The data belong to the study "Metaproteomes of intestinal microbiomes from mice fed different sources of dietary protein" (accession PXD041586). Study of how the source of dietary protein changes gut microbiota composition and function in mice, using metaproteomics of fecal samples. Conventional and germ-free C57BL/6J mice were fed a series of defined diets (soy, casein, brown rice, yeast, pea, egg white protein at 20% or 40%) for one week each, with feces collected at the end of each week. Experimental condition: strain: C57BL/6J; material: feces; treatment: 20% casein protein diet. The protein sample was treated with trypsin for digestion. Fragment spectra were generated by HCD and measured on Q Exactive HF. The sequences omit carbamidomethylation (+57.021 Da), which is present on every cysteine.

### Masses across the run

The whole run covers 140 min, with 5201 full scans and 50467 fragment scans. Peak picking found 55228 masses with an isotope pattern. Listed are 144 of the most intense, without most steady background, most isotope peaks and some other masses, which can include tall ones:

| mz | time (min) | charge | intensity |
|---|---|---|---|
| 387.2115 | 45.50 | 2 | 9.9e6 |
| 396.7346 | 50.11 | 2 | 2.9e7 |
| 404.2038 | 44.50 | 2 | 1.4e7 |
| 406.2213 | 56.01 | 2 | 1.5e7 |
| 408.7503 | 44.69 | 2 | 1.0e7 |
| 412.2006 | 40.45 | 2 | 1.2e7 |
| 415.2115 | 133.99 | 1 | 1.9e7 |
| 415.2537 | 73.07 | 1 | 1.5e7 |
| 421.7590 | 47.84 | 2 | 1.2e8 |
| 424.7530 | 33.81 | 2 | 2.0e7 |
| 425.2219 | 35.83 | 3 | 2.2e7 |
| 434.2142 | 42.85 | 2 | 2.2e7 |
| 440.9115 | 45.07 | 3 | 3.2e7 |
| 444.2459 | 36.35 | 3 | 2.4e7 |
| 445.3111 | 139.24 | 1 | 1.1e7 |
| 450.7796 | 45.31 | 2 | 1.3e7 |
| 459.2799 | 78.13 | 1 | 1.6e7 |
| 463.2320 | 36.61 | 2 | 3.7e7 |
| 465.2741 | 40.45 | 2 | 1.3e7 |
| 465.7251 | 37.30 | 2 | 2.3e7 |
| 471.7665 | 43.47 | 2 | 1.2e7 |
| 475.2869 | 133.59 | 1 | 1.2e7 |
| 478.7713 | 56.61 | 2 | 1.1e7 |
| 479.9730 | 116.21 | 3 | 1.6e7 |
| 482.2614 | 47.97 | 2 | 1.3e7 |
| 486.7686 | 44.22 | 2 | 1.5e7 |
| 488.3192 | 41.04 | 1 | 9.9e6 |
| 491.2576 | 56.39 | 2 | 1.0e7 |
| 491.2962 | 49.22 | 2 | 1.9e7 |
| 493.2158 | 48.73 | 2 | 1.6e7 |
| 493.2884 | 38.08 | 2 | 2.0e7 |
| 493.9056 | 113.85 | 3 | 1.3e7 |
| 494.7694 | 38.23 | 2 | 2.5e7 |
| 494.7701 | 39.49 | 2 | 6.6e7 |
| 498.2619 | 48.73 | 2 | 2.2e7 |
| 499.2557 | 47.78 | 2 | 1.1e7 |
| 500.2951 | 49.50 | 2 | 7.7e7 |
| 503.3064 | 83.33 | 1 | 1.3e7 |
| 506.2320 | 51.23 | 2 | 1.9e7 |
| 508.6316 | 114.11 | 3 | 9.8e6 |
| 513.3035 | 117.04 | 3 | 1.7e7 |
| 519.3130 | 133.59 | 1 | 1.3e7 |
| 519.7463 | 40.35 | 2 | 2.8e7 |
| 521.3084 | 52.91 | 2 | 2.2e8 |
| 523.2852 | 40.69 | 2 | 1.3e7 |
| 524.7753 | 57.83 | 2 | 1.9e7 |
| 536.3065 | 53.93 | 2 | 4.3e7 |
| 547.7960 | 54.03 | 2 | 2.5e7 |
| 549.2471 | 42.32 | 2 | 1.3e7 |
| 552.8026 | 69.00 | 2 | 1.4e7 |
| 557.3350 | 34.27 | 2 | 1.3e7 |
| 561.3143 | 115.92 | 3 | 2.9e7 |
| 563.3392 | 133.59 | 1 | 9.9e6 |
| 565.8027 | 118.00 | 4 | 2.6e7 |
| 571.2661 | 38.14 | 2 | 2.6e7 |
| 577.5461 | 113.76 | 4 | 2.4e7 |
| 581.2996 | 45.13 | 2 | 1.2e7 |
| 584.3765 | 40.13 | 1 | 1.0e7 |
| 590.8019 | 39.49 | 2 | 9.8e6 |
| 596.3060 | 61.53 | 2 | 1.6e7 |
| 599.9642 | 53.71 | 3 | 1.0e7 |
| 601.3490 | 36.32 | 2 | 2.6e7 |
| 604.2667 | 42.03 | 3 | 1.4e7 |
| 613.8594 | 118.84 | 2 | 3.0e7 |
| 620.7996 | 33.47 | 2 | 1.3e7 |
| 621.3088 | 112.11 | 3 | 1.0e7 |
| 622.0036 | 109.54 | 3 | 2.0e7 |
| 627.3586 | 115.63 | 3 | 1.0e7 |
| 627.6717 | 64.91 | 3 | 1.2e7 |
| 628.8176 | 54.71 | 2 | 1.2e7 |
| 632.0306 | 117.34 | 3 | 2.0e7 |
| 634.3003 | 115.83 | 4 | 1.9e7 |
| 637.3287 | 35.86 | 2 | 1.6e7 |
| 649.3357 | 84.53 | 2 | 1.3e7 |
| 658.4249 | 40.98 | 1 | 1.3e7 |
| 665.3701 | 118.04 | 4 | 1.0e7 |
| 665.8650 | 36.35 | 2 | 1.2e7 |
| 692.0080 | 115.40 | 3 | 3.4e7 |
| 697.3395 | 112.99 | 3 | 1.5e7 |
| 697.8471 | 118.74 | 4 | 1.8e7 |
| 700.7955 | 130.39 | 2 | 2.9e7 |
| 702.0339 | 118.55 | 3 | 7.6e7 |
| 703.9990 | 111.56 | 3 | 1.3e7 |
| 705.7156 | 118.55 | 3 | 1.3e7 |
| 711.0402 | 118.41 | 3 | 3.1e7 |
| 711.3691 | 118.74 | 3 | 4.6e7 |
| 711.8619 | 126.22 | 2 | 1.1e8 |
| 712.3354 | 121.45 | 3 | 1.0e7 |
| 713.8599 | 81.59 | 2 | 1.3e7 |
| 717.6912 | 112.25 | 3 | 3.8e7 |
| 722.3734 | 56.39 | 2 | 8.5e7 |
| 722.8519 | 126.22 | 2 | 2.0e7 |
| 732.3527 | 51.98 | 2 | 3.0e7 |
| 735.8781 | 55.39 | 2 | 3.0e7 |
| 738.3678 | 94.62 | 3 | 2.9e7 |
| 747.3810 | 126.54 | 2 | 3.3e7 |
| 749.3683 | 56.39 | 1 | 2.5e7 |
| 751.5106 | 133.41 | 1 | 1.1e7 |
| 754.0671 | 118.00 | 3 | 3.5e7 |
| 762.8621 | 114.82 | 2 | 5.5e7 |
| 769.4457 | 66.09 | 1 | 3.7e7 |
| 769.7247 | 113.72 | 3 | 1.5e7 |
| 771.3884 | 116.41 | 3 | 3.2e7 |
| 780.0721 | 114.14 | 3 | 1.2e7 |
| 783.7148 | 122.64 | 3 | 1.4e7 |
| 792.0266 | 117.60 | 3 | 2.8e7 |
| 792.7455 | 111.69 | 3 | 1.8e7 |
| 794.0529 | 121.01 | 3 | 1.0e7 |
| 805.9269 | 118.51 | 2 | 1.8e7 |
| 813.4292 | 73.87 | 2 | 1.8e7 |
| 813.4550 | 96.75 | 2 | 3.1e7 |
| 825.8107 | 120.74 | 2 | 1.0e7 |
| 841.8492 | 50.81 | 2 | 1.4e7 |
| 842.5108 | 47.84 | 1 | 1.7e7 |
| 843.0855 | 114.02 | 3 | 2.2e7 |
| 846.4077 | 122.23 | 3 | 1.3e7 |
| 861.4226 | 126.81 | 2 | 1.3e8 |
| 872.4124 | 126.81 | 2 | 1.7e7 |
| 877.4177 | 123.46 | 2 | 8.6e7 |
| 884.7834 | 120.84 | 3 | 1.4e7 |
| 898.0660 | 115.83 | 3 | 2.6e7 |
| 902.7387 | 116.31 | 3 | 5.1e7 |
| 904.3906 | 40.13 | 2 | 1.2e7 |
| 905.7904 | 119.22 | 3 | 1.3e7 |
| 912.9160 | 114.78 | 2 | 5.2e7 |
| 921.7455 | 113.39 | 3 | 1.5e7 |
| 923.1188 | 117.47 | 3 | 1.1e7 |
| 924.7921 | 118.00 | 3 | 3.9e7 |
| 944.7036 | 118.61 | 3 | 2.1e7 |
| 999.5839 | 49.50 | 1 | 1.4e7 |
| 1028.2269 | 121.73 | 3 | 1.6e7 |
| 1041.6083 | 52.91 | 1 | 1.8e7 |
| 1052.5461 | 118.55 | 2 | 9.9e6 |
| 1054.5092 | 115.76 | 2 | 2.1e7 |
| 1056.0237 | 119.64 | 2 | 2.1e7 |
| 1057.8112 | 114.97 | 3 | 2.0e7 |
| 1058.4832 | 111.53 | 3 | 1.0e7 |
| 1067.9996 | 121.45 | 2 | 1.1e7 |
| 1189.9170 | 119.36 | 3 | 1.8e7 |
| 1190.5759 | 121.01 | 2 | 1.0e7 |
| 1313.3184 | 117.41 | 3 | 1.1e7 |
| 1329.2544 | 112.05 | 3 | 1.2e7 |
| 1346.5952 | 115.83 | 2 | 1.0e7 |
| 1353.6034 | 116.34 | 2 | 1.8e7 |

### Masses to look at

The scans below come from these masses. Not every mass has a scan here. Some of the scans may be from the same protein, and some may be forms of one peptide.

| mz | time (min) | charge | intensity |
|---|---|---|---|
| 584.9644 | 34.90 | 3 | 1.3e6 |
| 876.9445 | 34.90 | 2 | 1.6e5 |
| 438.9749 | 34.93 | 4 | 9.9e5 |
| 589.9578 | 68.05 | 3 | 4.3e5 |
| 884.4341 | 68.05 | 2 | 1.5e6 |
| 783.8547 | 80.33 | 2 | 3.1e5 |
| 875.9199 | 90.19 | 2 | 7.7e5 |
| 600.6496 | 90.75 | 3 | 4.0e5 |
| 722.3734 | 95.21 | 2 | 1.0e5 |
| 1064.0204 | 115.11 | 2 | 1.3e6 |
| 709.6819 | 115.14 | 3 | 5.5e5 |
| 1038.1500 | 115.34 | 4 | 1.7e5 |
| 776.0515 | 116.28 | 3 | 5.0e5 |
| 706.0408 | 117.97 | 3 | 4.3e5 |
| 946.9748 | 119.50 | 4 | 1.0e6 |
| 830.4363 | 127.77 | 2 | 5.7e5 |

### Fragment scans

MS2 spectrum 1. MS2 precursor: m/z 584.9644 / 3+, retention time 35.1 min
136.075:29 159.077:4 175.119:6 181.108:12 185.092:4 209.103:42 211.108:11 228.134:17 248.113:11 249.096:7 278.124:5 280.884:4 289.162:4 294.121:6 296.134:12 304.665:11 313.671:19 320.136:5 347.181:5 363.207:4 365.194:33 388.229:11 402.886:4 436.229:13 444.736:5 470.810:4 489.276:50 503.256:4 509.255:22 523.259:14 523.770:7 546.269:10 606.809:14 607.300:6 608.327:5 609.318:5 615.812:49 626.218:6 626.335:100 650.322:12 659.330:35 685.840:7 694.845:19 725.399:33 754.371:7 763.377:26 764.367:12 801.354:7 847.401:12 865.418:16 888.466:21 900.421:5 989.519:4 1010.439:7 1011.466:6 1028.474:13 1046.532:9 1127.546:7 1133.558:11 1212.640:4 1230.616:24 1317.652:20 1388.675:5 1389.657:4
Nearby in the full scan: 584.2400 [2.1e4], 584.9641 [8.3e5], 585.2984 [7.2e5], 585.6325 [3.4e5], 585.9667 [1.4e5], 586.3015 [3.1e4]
Interpretation: VQHASPSGTYVHTVNR
P(correct): 99%
Protein: Intestinal-type alkaline phosphatase (Iap, P24822, Mus musculus)
Interpreted peaks:
y1: 175.119
y2: 289.162
y3: 388.229
y4: 489.276
y5: 626.335
y5(2+): 313.671
y6: 725.399
y6(2+): 363.207
y7: 888.466
y7(2+): 444.736
y8: 989.519
y9: 1046.532
y9(2+): 523.770
y10: 1133.558
y11: 1230.616
y11(2+): 615.812
y12: 1317.652
y12(2+): 659.330
y13: 1388.675
y13(2+): 694.845
y14(2+): 763.377
y14(3+): 509.255
b2: 228.134
b3: 365.194
b4: 436.229
b5: 523.259
b8: 764.367
b9: 865.418
b10: 1028.474
b11: 1127.546
y5-18: 608.327
y5-18(2+): 304.665
y11-18(2+): 606.809
y11-17(2+): 607.300
y12-18(2+): 650.322
y13-18(2+): 685.840
y14-18(2+): 754.371
b2-17: 211.108
b3-18: 347.181
b9-18: 847.401
internal-AS: 159.077
internal-HA-28: 181.108
internal-SP: 185.092
internal-HA: 209.103
internal-HAS-18: 278.124
internal-HAS: 296.134
immonium Y: 136.075

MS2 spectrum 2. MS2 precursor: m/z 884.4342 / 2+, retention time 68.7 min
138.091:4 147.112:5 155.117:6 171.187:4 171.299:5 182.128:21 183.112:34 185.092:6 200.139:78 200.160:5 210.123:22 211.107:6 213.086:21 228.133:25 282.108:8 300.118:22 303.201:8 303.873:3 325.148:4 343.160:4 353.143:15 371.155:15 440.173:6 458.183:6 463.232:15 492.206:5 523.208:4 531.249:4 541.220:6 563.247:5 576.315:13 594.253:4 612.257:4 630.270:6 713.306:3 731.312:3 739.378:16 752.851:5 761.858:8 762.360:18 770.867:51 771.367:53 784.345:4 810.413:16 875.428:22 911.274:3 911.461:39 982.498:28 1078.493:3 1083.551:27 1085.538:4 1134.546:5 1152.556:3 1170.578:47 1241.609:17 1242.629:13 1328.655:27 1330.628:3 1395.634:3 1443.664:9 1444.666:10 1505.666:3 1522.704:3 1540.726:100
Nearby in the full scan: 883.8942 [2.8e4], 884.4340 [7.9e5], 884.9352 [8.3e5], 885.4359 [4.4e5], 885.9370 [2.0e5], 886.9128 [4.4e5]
Interpretation: QVPDSASTATAYLCGVK
P(correct): 98%
Protein: Intestinal-type alkaline phosphatase (Iap, P24822, Mus musculus)
Interpreted peaks:
y1: 147.112
y3: 303.201
y4: 463.232
y5: 576.315
y6: 739.378
y7: 810.413
y8: 911.461
y9: 982.498
y10: 1083.551
y11: 1170.578
y12: 1241.609
y13: 1328.655
y14: 1443.664
y15: 1540.726
y15(2+): 770.867
b2: 228.133
y15-18(2+): 761.858
y15-17(2+): 762.360
b2-18: 210.123
b2-17: 211.107
a2: 200.139
precursor-18(2+): 875.428
internal-PD-28: 185.092
internal-PD: 213.086
internal-PDS-18: 282.108
internal-PDS: 300.118
internal-PDSA: 371.155
internal-PDSAS: 458.183
y15(2+) M+1: 771.367
y14 M+1: 1444.666

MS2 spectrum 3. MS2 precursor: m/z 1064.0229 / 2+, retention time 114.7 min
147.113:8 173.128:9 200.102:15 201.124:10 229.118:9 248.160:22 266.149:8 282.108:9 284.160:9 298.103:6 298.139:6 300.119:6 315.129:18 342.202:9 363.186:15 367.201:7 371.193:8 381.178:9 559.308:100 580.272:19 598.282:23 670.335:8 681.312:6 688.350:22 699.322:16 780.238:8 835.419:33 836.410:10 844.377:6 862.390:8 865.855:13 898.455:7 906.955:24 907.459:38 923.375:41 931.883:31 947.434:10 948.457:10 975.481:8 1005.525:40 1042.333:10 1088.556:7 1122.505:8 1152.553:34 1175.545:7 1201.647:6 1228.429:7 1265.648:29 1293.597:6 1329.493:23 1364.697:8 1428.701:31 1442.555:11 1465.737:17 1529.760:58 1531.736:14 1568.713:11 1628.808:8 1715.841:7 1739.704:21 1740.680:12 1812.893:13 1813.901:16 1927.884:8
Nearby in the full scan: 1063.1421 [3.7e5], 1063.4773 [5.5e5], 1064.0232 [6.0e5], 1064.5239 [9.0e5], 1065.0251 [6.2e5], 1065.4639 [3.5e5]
Interpretation: AQDPSVTYLM[+15.9949]GLFEPVDTK
P(correct): 99%
Protein: Intestinal-type alkaline phosphatase (Iap, P24822, Mus musculus)
Interpreted peaks:
y1: 147.113
y2: 248.160
y3: 363.186
y5: 559.308
y6: 688.350
y7: 835.419
y9: 1005.525
y10: 1152.553
y11: 1265.648
y12: 1428.701
y13: 1529.760
y14: 1628.808
y15: 1715.841
y16: 1812.893
y16(2+): 906.955
b2: 200.102
b3: 315.129
b6: 598.282
b7: 699.322
b8: 862.390
b9: 975.481
b10: 1122.505
b14: 1568.713
y6-18: 670.335
y10-64: 1088.556
y11-64: 1201.647
y12-64: 1364.697
y16-17(2+): 898.455
b3-17: 298.103
b6-18: 580.272
b7-18: 681.312
b8-18: 844.377
internal-VT-28: 173.128
internal-VT: 201.124
internal-PSV-18: 266.149
internal-DPS-18: 282.108
internal-PSV: 284.160
internal-DPS: 300.119
y16(2+) M+1: 907.459
y16 M+1: 1813.901

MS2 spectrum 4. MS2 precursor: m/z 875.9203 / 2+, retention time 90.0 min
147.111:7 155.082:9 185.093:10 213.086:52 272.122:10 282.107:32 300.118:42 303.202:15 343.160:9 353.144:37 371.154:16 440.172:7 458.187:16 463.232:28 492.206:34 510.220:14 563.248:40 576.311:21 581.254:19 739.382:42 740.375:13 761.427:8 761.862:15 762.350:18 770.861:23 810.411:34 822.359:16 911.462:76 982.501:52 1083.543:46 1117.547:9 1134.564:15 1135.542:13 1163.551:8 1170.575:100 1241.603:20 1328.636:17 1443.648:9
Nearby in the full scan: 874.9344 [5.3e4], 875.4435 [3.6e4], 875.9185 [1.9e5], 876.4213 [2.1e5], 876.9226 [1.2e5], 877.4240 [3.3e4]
Relative to scan 2, the neutral mass is about 17.03 Da lighter. Recurring here: scan 2's y8, y9, y10, y11, y12, y13, y14 and y15(2+).
Interpretation: [-17.0265]-QVPDSASTATAYLCGVK
P(correct): 99%
Protein: Intestinal-type alkaline phosphatase (Iap, P24822, Mus musculus)
Interpreted peaks:
y1: 147.111
y3: 303.202
y4: 463.232
y5: 576.311
y6: 739.382
y7: 810.411
y8: 911.462
y9: 982.501
y10: 1083.543
y11: 1170.575
y12: 1241.603
y13: 1328.636
y14: 1443.648
y15(2+): 770.861
b5: 510.220
b6: 581.254
y15-18(2+): 761.862
y15-17(2+): 762.350
b5-18: 492.206
b6-18: 563.248
b9-18: 822.359
internal-PD-28: 185.093
internal-PD: 213.086
internal-PDS-18: 282.107
internal-PDS: 300.118
internal-PDSA: 371.154
internal-PDSAS: 458.187

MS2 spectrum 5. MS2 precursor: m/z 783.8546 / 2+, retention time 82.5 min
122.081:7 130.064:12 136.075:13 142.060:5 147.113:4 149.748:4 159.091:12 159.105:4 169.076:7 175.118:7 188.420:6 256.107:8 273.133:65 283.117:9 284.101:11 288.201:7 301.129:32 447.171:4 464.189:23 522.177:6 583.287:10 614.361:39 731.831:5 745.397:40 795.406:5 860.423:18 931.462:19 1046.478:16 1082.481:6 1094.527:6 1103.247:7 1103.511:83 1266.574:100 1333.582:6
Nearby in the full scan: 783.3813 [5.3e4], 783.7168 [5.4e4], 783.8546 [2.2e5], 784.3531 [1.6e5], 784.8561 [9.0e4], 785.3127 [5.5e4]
Interpretation: NWYGDADMPASALR
P(correct): 99%
Protein: Intestinal-type alkaline phosphatase (Iap, P24822, Mus musculus)
Interpreted peaks:
y1: 175.118
y2: 288.201
y6: 614.361
y7: 745.397
y8: 860.423
y9: 931.462
y10: 1046.478
y11: 1103.511
y12: 1266.574
b2: 301.129
b3: 464.189
b2-18: 283.117
b2-17: 284.101
b3-17: 447.171
a2: 273.133
immonium Y: 136.075
immonium W: 159.091

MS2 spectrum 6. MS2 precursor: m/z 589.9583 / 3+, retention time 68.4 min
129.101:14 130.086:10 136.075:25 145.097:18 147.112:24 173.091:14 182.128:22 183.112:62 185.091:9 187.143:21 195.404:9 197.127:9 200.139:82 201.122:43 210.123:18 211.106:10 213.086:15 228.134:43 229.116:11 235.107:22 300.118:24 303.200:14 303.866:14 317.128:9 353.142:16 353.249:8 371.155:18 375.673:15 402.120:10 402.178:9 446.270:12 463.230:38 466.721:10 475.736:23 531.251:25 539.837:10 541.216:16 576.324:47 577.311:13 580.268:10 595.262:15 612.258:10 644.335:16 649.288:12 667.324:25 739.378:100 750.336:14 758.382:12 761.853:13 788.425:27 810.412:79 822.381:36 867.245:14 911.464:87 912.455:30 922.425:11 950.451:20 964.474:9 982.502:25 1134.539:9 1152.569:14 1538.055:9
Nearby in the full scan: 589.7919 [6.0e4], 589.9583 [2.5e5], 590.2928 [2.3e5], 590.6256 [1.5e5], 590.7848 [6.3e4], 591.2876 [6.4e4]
The same neutral mass as scan 2, at another charge and at about the same time. Recurring here: scan 2's y1, y3, y4, y5, y6, y7, y8 and y9.
Interpretation: QVPDSASTATAYLCGVK
P(correct): 99%
Protein: Intestinal-type alkaline phosphatase (Iap, P24822, Mus musculus)
Interpreted peaks:
y1: 147.112
y3: 303.200
y4: 463.230
y5: 576.324
y6: 739.378
y7: 810.412
y8: 911.464
y9: 982.502
b2: 228.134
y1-18: 129.101
y1-17: 130.086
y9-18: 964.474
y11-18: 1152.569
y15-18(2+): 761.853
b2-18: 210.123
b2-17: 211.106
b6-18: 580.268
a2: 200.139
internal-TA-28: 145.097
internal-TA: 173.091
internal-PD-28: 185.091
internal-VP: 197.127
internal-PD: 213.086
internal-AY: 235.107
internal-PDS: 300.118
internal-CGV: 317.128
internal-PDSA: 371.155
immonium Y: 136.075

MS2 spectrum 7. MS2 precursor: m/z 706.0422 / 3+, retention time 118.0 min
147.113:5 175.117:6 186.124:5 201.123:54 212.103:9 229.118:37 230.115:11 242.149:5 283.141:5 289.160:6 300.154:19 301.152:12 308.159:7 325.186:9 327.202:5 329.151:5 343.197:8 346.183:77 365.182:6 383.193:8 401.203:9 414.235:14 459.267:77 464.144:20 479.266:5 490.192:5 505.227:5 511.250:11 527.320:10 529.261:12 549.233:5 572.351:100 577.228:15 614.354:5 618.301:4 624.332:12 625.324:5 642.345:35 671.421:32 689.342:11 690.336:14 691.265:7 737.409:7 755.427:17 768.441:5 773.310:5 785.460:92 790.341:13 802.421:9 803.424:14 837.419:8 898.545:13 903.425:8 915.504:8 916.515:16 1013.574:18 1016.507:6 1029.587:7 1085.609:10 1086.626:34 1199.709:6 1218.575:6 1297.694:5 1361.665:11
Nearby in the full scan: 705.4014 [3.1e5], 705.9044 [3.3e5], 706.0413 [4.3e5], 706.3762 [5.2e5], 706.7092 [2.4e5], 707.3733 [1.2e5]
Interpretation: DIATQLISNM[+15.9949]DINVILGGGR
P(correct): 99%
Protein: Intestinal-type alkaline phosphatase (Iap, P24822, Mus musculus)
Interpreted peaks:
y1: 175.117
y3: 289.160
y4: 346.183
y5: 459.267
y6: 572.351
y7: 671.421
y8: 785.460
y9: 898.545
y10: 1013.574
y13: 1361.665
b2: 229.118
b3: 300.154
b4: 401.203
b5: 529.261
b6: 642.345
b7: 755.427
b11: 1218.575
y4-17: 329.151
y8-17: 768.441
b4-18: 383.193
b5-18: 511.250
b6-18: 624.332
b6-17: 625.324
b7-18: 737.409
a2: 201.123
a6: 614.354
internal-TQ-18: 212.103
internal-TQ: 230.115
internal-QL: 242.149
internal-ATQ-18: 283.141
internal-ATQ: 301.152
internal-TQL-18: 325.186
internal-INV: 327.202
internal-TQL: 343.197
internal-IATQ: 414.235
internal-SNM[+15.9949]D: 464.144
internal-NM[+15.9949]DI: 490.192

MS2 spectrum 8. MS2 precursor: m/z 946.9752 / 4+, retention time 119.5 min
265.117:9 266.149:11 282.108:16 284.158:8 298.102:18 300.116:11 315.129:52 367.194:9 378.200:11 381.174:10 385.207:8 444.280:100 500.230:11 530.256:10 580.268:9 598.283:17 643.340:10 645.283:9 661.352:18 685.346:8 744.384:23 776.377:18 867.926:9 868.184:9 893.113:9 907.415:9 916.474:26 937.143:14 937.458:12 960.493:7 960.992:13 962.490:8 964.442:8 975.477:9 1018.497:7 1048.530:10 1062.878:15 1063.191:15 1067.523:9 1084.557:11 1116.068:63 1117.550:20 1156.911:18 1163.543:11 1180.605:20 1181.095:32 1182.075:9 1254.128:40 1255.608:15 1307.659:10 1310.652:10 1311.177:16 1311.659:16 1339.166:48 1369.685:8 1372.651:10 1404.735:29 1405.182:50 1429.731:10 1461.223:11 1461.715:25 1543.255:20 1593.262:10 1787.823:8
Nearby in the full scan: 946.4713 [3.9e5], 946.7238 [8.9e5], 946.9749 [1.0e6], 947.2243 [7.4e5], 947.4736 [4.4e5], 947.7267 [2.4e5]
Interpretation: AQDPSVTYLMGLFEPVDTKFDIQRDPLM[+15.9949]DPSLK with an M+2 precursor
P(correct): 90%
Protein: Intestinal-type alkaline phosphatase (Iap, P24822, Mus musculus)
Interpreted peaks:
y4: 444.280
y8: 916.474
y16(2+): 960.493
y19(2+): 1116.068
y19(3+): 744.384
y20(2+): 1180.605
y21(2+): 1254.128
y22(2+): 1310.652
y23(2+): 1339.166
y23(3+): 893.113
y25(2+): 1461.223
y30(3+): 1156.911
b3: 315.129
b6: 598.283
b9: 975.477
b11: 1163.543
b3-17: 298.102
b6-18: 580.268
internal-TY: 265.117
internal-PSV-18: 266.149
internal-DPS-18: 282.108
internal-PSV: 284.158
internal-DPS: 300.116
internal-TYL: 378.200
internal-PSVT: 385.207
internal-PSVTYL: 661.352
y16(2+) M+1: 960.992
y25(2+) M+1: 1461.715

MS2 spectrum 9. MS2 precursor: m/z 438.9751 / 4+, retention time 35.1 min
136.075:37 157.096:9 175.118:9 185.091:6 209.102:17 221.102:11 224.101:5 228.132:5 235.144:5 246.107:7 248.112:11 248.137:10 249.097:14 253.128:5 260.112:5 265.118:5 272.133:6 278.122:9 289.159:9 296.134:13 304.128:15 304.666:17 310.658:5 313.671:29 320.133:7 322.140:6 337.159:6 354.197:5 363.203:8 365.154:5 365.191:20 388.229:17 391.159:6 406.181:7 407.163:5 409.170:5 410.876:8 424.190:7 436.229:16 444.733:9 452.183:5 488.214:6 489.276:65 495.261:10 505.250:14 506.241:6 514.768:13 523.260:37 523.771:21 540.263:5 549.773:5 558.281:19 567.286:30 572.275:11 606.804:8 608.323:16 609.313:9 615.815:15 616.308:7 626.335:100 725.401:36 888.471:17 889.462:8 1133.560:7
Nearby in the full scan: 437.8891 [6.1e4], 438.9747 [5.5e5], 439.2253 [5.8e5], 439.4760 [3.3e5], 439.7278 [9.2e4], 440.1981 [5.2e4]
Same neutral mass as scan 1, in a different charge state and at about the same time. The peaks in common include scan 1's y5(2+), y6, y6(2+), y7, y7(2+), y9(2+), y10 and y11(2+).
Interpretation: VQHASPSGTYVHTVNR
P(correct): 99%
Protein: Intestinal-type alkaline phosphatase (Iap, P24822, Mus musculus)
Interpreted peaks:
y1: 175.118
y2: 289.159
y3: 388.229
y4: 489.276
y5: 626.335
y5(2+): 313.671
y6: 725.401
y6(2+): 363.203
y7: 888.471
y7(2+): 444.733
y8(2+): 495.261
y9(2+): 523.771
y10: 1133.560
y10(2+): 567.286
y11(2+): 615.815
y11(3+): 410.876
b2: 228.132
b3: 365.191
b4: 436.229
b5: 523.260
b6(2+): 310.658
y2-17: 272.133
y5-18: 608.323
y5-17: 609.313
y5-18(2+): 304.666
y6-18(2+): 354.197
y9-18(2+): 514.768
y10-18(2+): 558.281
y11-18(2+): 606.804
b5-18: 505.250
b5-17: 506.241
b5-18(2+): 253.128
internal-SP-28: 157.096
internal-SP: 185.091
internal-HA: 209.102
internal-SGT: 246.107
internal-TY: 265.118
internal-HAS-18: 278.122
internal-HAS: 296.134
internal-GTY-18: 304.128
internal-GTY: 322.140
internal-QHA: 337.159
internal-SGTY: 409.170
internal-QHAS: 424.190
immonium Y: 136.075

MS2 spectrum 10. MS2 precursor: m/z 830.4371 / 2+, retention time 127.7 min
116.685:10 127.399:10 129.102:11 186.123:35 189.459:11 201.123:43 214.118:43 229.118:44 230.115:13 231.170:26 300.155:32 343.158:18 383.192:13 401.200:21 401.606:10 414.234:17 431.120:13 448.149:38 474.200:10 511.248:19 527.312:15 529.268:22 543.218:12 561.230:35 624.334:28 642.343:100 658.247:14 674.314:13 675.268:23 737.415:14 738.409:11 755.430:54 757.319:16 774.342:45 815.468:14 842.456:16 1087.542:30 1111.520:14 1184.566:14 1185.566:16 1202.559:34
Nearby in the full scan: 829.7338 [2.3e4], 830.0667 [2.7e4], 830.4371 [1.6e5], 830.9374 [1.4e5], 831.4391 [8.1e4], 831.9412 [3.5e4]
Compared with scan 7, this peptide measures about 456.25 Da lighter. Recurring here: scan 7's b2, b3, b4, b5, b6 and b7.
Interpretation: DIATQLISNMDINVI
P(correct): 99%
Protein: Intestinal-type alkaline phosphatase (Iap, P24822, Mus musculus)
Interpreted peaks:
y2: 231.170
b2: 229.118
b3: 300.155
b4: 401.200
b5: 529.268
b6: 642.343
b7: 755.430
b8: 842.456
b10: 1087.542
b11: 1202.559
b4-18: 383.192
b5-18: 511.248
b6-18: 624.334
b7-18: 737.415
b7-17: 738.409
b11-18: 1184.566
a2: 201.123
internal-NV-28: 186.123
internal-NV: 214.118
internal-DIN: 343.158
internal-IATQ: 414.234
internal-SNMD: 448.149
internal-NMDI: 474.200
b11-18 M+1: 1185.566

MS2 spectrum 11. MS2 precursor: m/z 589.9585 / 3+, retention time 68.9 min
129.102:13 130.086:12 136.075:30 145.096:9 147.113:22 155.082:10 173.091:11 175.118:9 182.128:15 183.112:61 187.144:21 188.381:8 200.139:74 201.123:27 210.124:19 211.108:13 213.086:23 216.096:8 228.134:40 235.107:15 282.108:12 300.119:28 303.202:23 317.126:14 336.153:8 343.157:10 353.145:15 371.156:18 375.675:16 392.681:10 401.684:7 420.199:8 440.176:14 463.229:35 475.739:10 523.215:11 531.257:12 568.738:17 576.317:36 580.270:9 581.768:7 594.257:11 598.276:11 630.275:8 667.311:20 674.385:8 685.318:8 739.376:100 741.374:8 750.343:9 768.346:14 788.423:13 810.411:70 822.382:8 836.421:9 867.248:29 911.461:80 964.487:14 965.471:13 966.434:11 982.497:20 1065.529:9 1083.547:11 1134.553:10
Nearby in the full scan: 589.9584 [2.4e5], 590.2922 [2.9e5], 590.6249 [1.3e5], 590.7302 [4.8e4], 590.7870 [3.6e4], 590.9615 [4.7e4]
The same neutral mass as scan 2, at another charge and at about the same time. Recurring here: that scan's y3, y4, y5, y6, y7, y8, y9 and y10.
Interpretation: QVPDSASTATAYLCGVK
P(correct): 99%
Protein: Intestinal-type alkaline phosphatase (Iap, P24822, Mus musculus)
Interpreted peaks:
y1: 147.113
y3: 303.202
y4: 463.229
y5: 576.317
y6: 739.376
y7: 810.411
y8: 911.461
y9: 982.497
y10: 1083.547
b2: 228.134
b6: 598.276
b7: 685.318
y1-18: 129.102
y1-17: 130.086
y9-18: 964.487
y9-17: 965.471
y10-18: 1065.529
b2-18: 210.124
b2-17: 211.108
b6-18: 580.270
b7-18: 667.311
b8-18: 768.346
a2: 200.139
internal-TA-28: 145.096
internal-TA-18: 155.082
internal-TA: 173.091
internal-PD: 213.086
internal-AY: 235.107
internal-PDS-18: 282.108
internal-PDS: 300.119
internal-CGV: 317.126
internal-TAY: 336.153
internal-PDSA: 371.156
immonium Y: 136.075

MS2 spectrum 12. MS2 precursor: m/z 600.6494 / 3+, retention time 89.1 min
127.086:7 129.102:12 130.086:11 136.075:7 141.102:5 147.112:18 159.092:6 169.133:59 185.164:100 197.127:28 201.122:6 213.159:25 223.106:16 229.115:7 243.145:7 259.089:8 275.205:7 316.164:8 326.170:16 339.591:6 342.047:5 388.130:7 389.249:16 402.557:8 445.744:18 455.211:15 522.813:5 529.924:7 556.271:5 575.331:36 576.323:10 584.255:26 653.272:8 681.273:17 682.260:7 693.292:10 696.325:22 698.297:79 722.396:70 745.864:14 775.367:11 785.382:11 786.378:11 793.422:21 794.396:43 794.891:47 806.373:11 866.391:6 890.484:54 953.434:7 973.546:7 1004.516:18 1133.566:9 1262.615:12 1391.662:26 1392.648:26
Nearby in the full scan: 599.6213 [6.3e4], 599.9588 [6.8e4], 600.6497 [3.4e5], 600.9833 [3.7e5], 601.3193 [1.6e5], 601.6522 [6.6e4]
Interpretation: VIPVEEENPAFWNKK
P(correct): 99%
Protein: Intestinal-type alkaline phosphatase (Iap, P24822, Mus musculus)
Interpreted peaks:
y1: 147.112
y2: 275.205
y3: 389.249
y4: 575.331
y5: 722.396
y6: 793.422
y7: 890.484
y7(2+): 445.744
y8: 1004.516
y9: 1133.566
y10: 1262.615
y11: 1391.662
y11(2+): 696.325
y12(2+): 745.864
y13(2+): 794.396
b2: 213.159
y1-18: 129.102
y1-17: 130.086
y13-18(2+): 785.382
a2: 185.164
internal-PV-28: 169.133
internal-PV: 197.127
internal-VE-28: 201.122
internal-VE: 229.115
internal-NK: 243.145
internal-EE: 259.089
internal-PAF: 316.164
internal-PVE: 326.170
internal-PVEE: 455.211
internal-PVEEE: 584.255
internal-PVEEEN: 698.297
immonium W: 159.092
y13(2+) M+1: 794.891

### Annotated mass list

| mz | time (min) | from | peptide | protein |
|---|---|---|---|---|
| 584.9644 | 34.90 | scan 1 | VQHASPSGTYVHTVNR | Iap |
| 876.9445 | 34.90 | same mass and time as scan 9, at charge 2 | VQHASPSGTYVHTVNR | Iap |
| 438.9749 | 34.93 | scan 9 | VQHASPSGTYVHTVNR | Iap |
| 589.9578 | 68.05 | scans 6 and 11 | QVPDSASTATAYLCGVK | Iap |
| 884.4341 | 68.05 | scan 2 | QVPDSASTATAYLCGVK | Iap |
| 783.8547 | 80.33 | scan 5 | NWYGDADMPASALR | Iap |
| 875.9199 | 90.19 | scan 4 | [-17.0265]-QVPDSASTATAYLCGVK | Iap |
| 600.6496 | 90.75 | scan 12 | VIPVEEENPAFWNKK | Iap |
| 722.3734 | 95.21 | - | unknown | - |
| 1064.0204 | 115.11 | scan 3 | AQDPSVTYLM[+15.9949]GLFEPVDTK | Iap |
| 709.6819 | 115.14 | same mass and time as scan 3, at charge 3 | AQDPSVTYLM[+15.9949]GLFEPVDTK | Iap |
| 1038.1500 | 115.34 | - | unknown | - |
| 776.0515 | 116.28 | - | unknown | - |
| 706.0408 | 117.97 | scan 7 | DIATQLISNM[+15.9949]DINVILGGGR | Iap |
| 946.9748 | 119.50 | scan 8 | AQDPSVTYLMGLFEPVDTKFDIQRDPLM[+15.9949]DPSLK with an M+2 precursor | Iap |
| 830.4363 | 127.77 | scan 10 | DIATQLISNMDINVI | Iap |

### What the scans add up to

- Scans 1, 2, 3, 4, 5, 6, 7, 8, 9, 10, 11 and 12: 8 peptides of Intestinal-type alkaline phosphatase (Iap, P24822, Mus musculus). These scans cover residues 20-34, 107-123, 170-199, 204-223 and 276-308 of its 559 residues.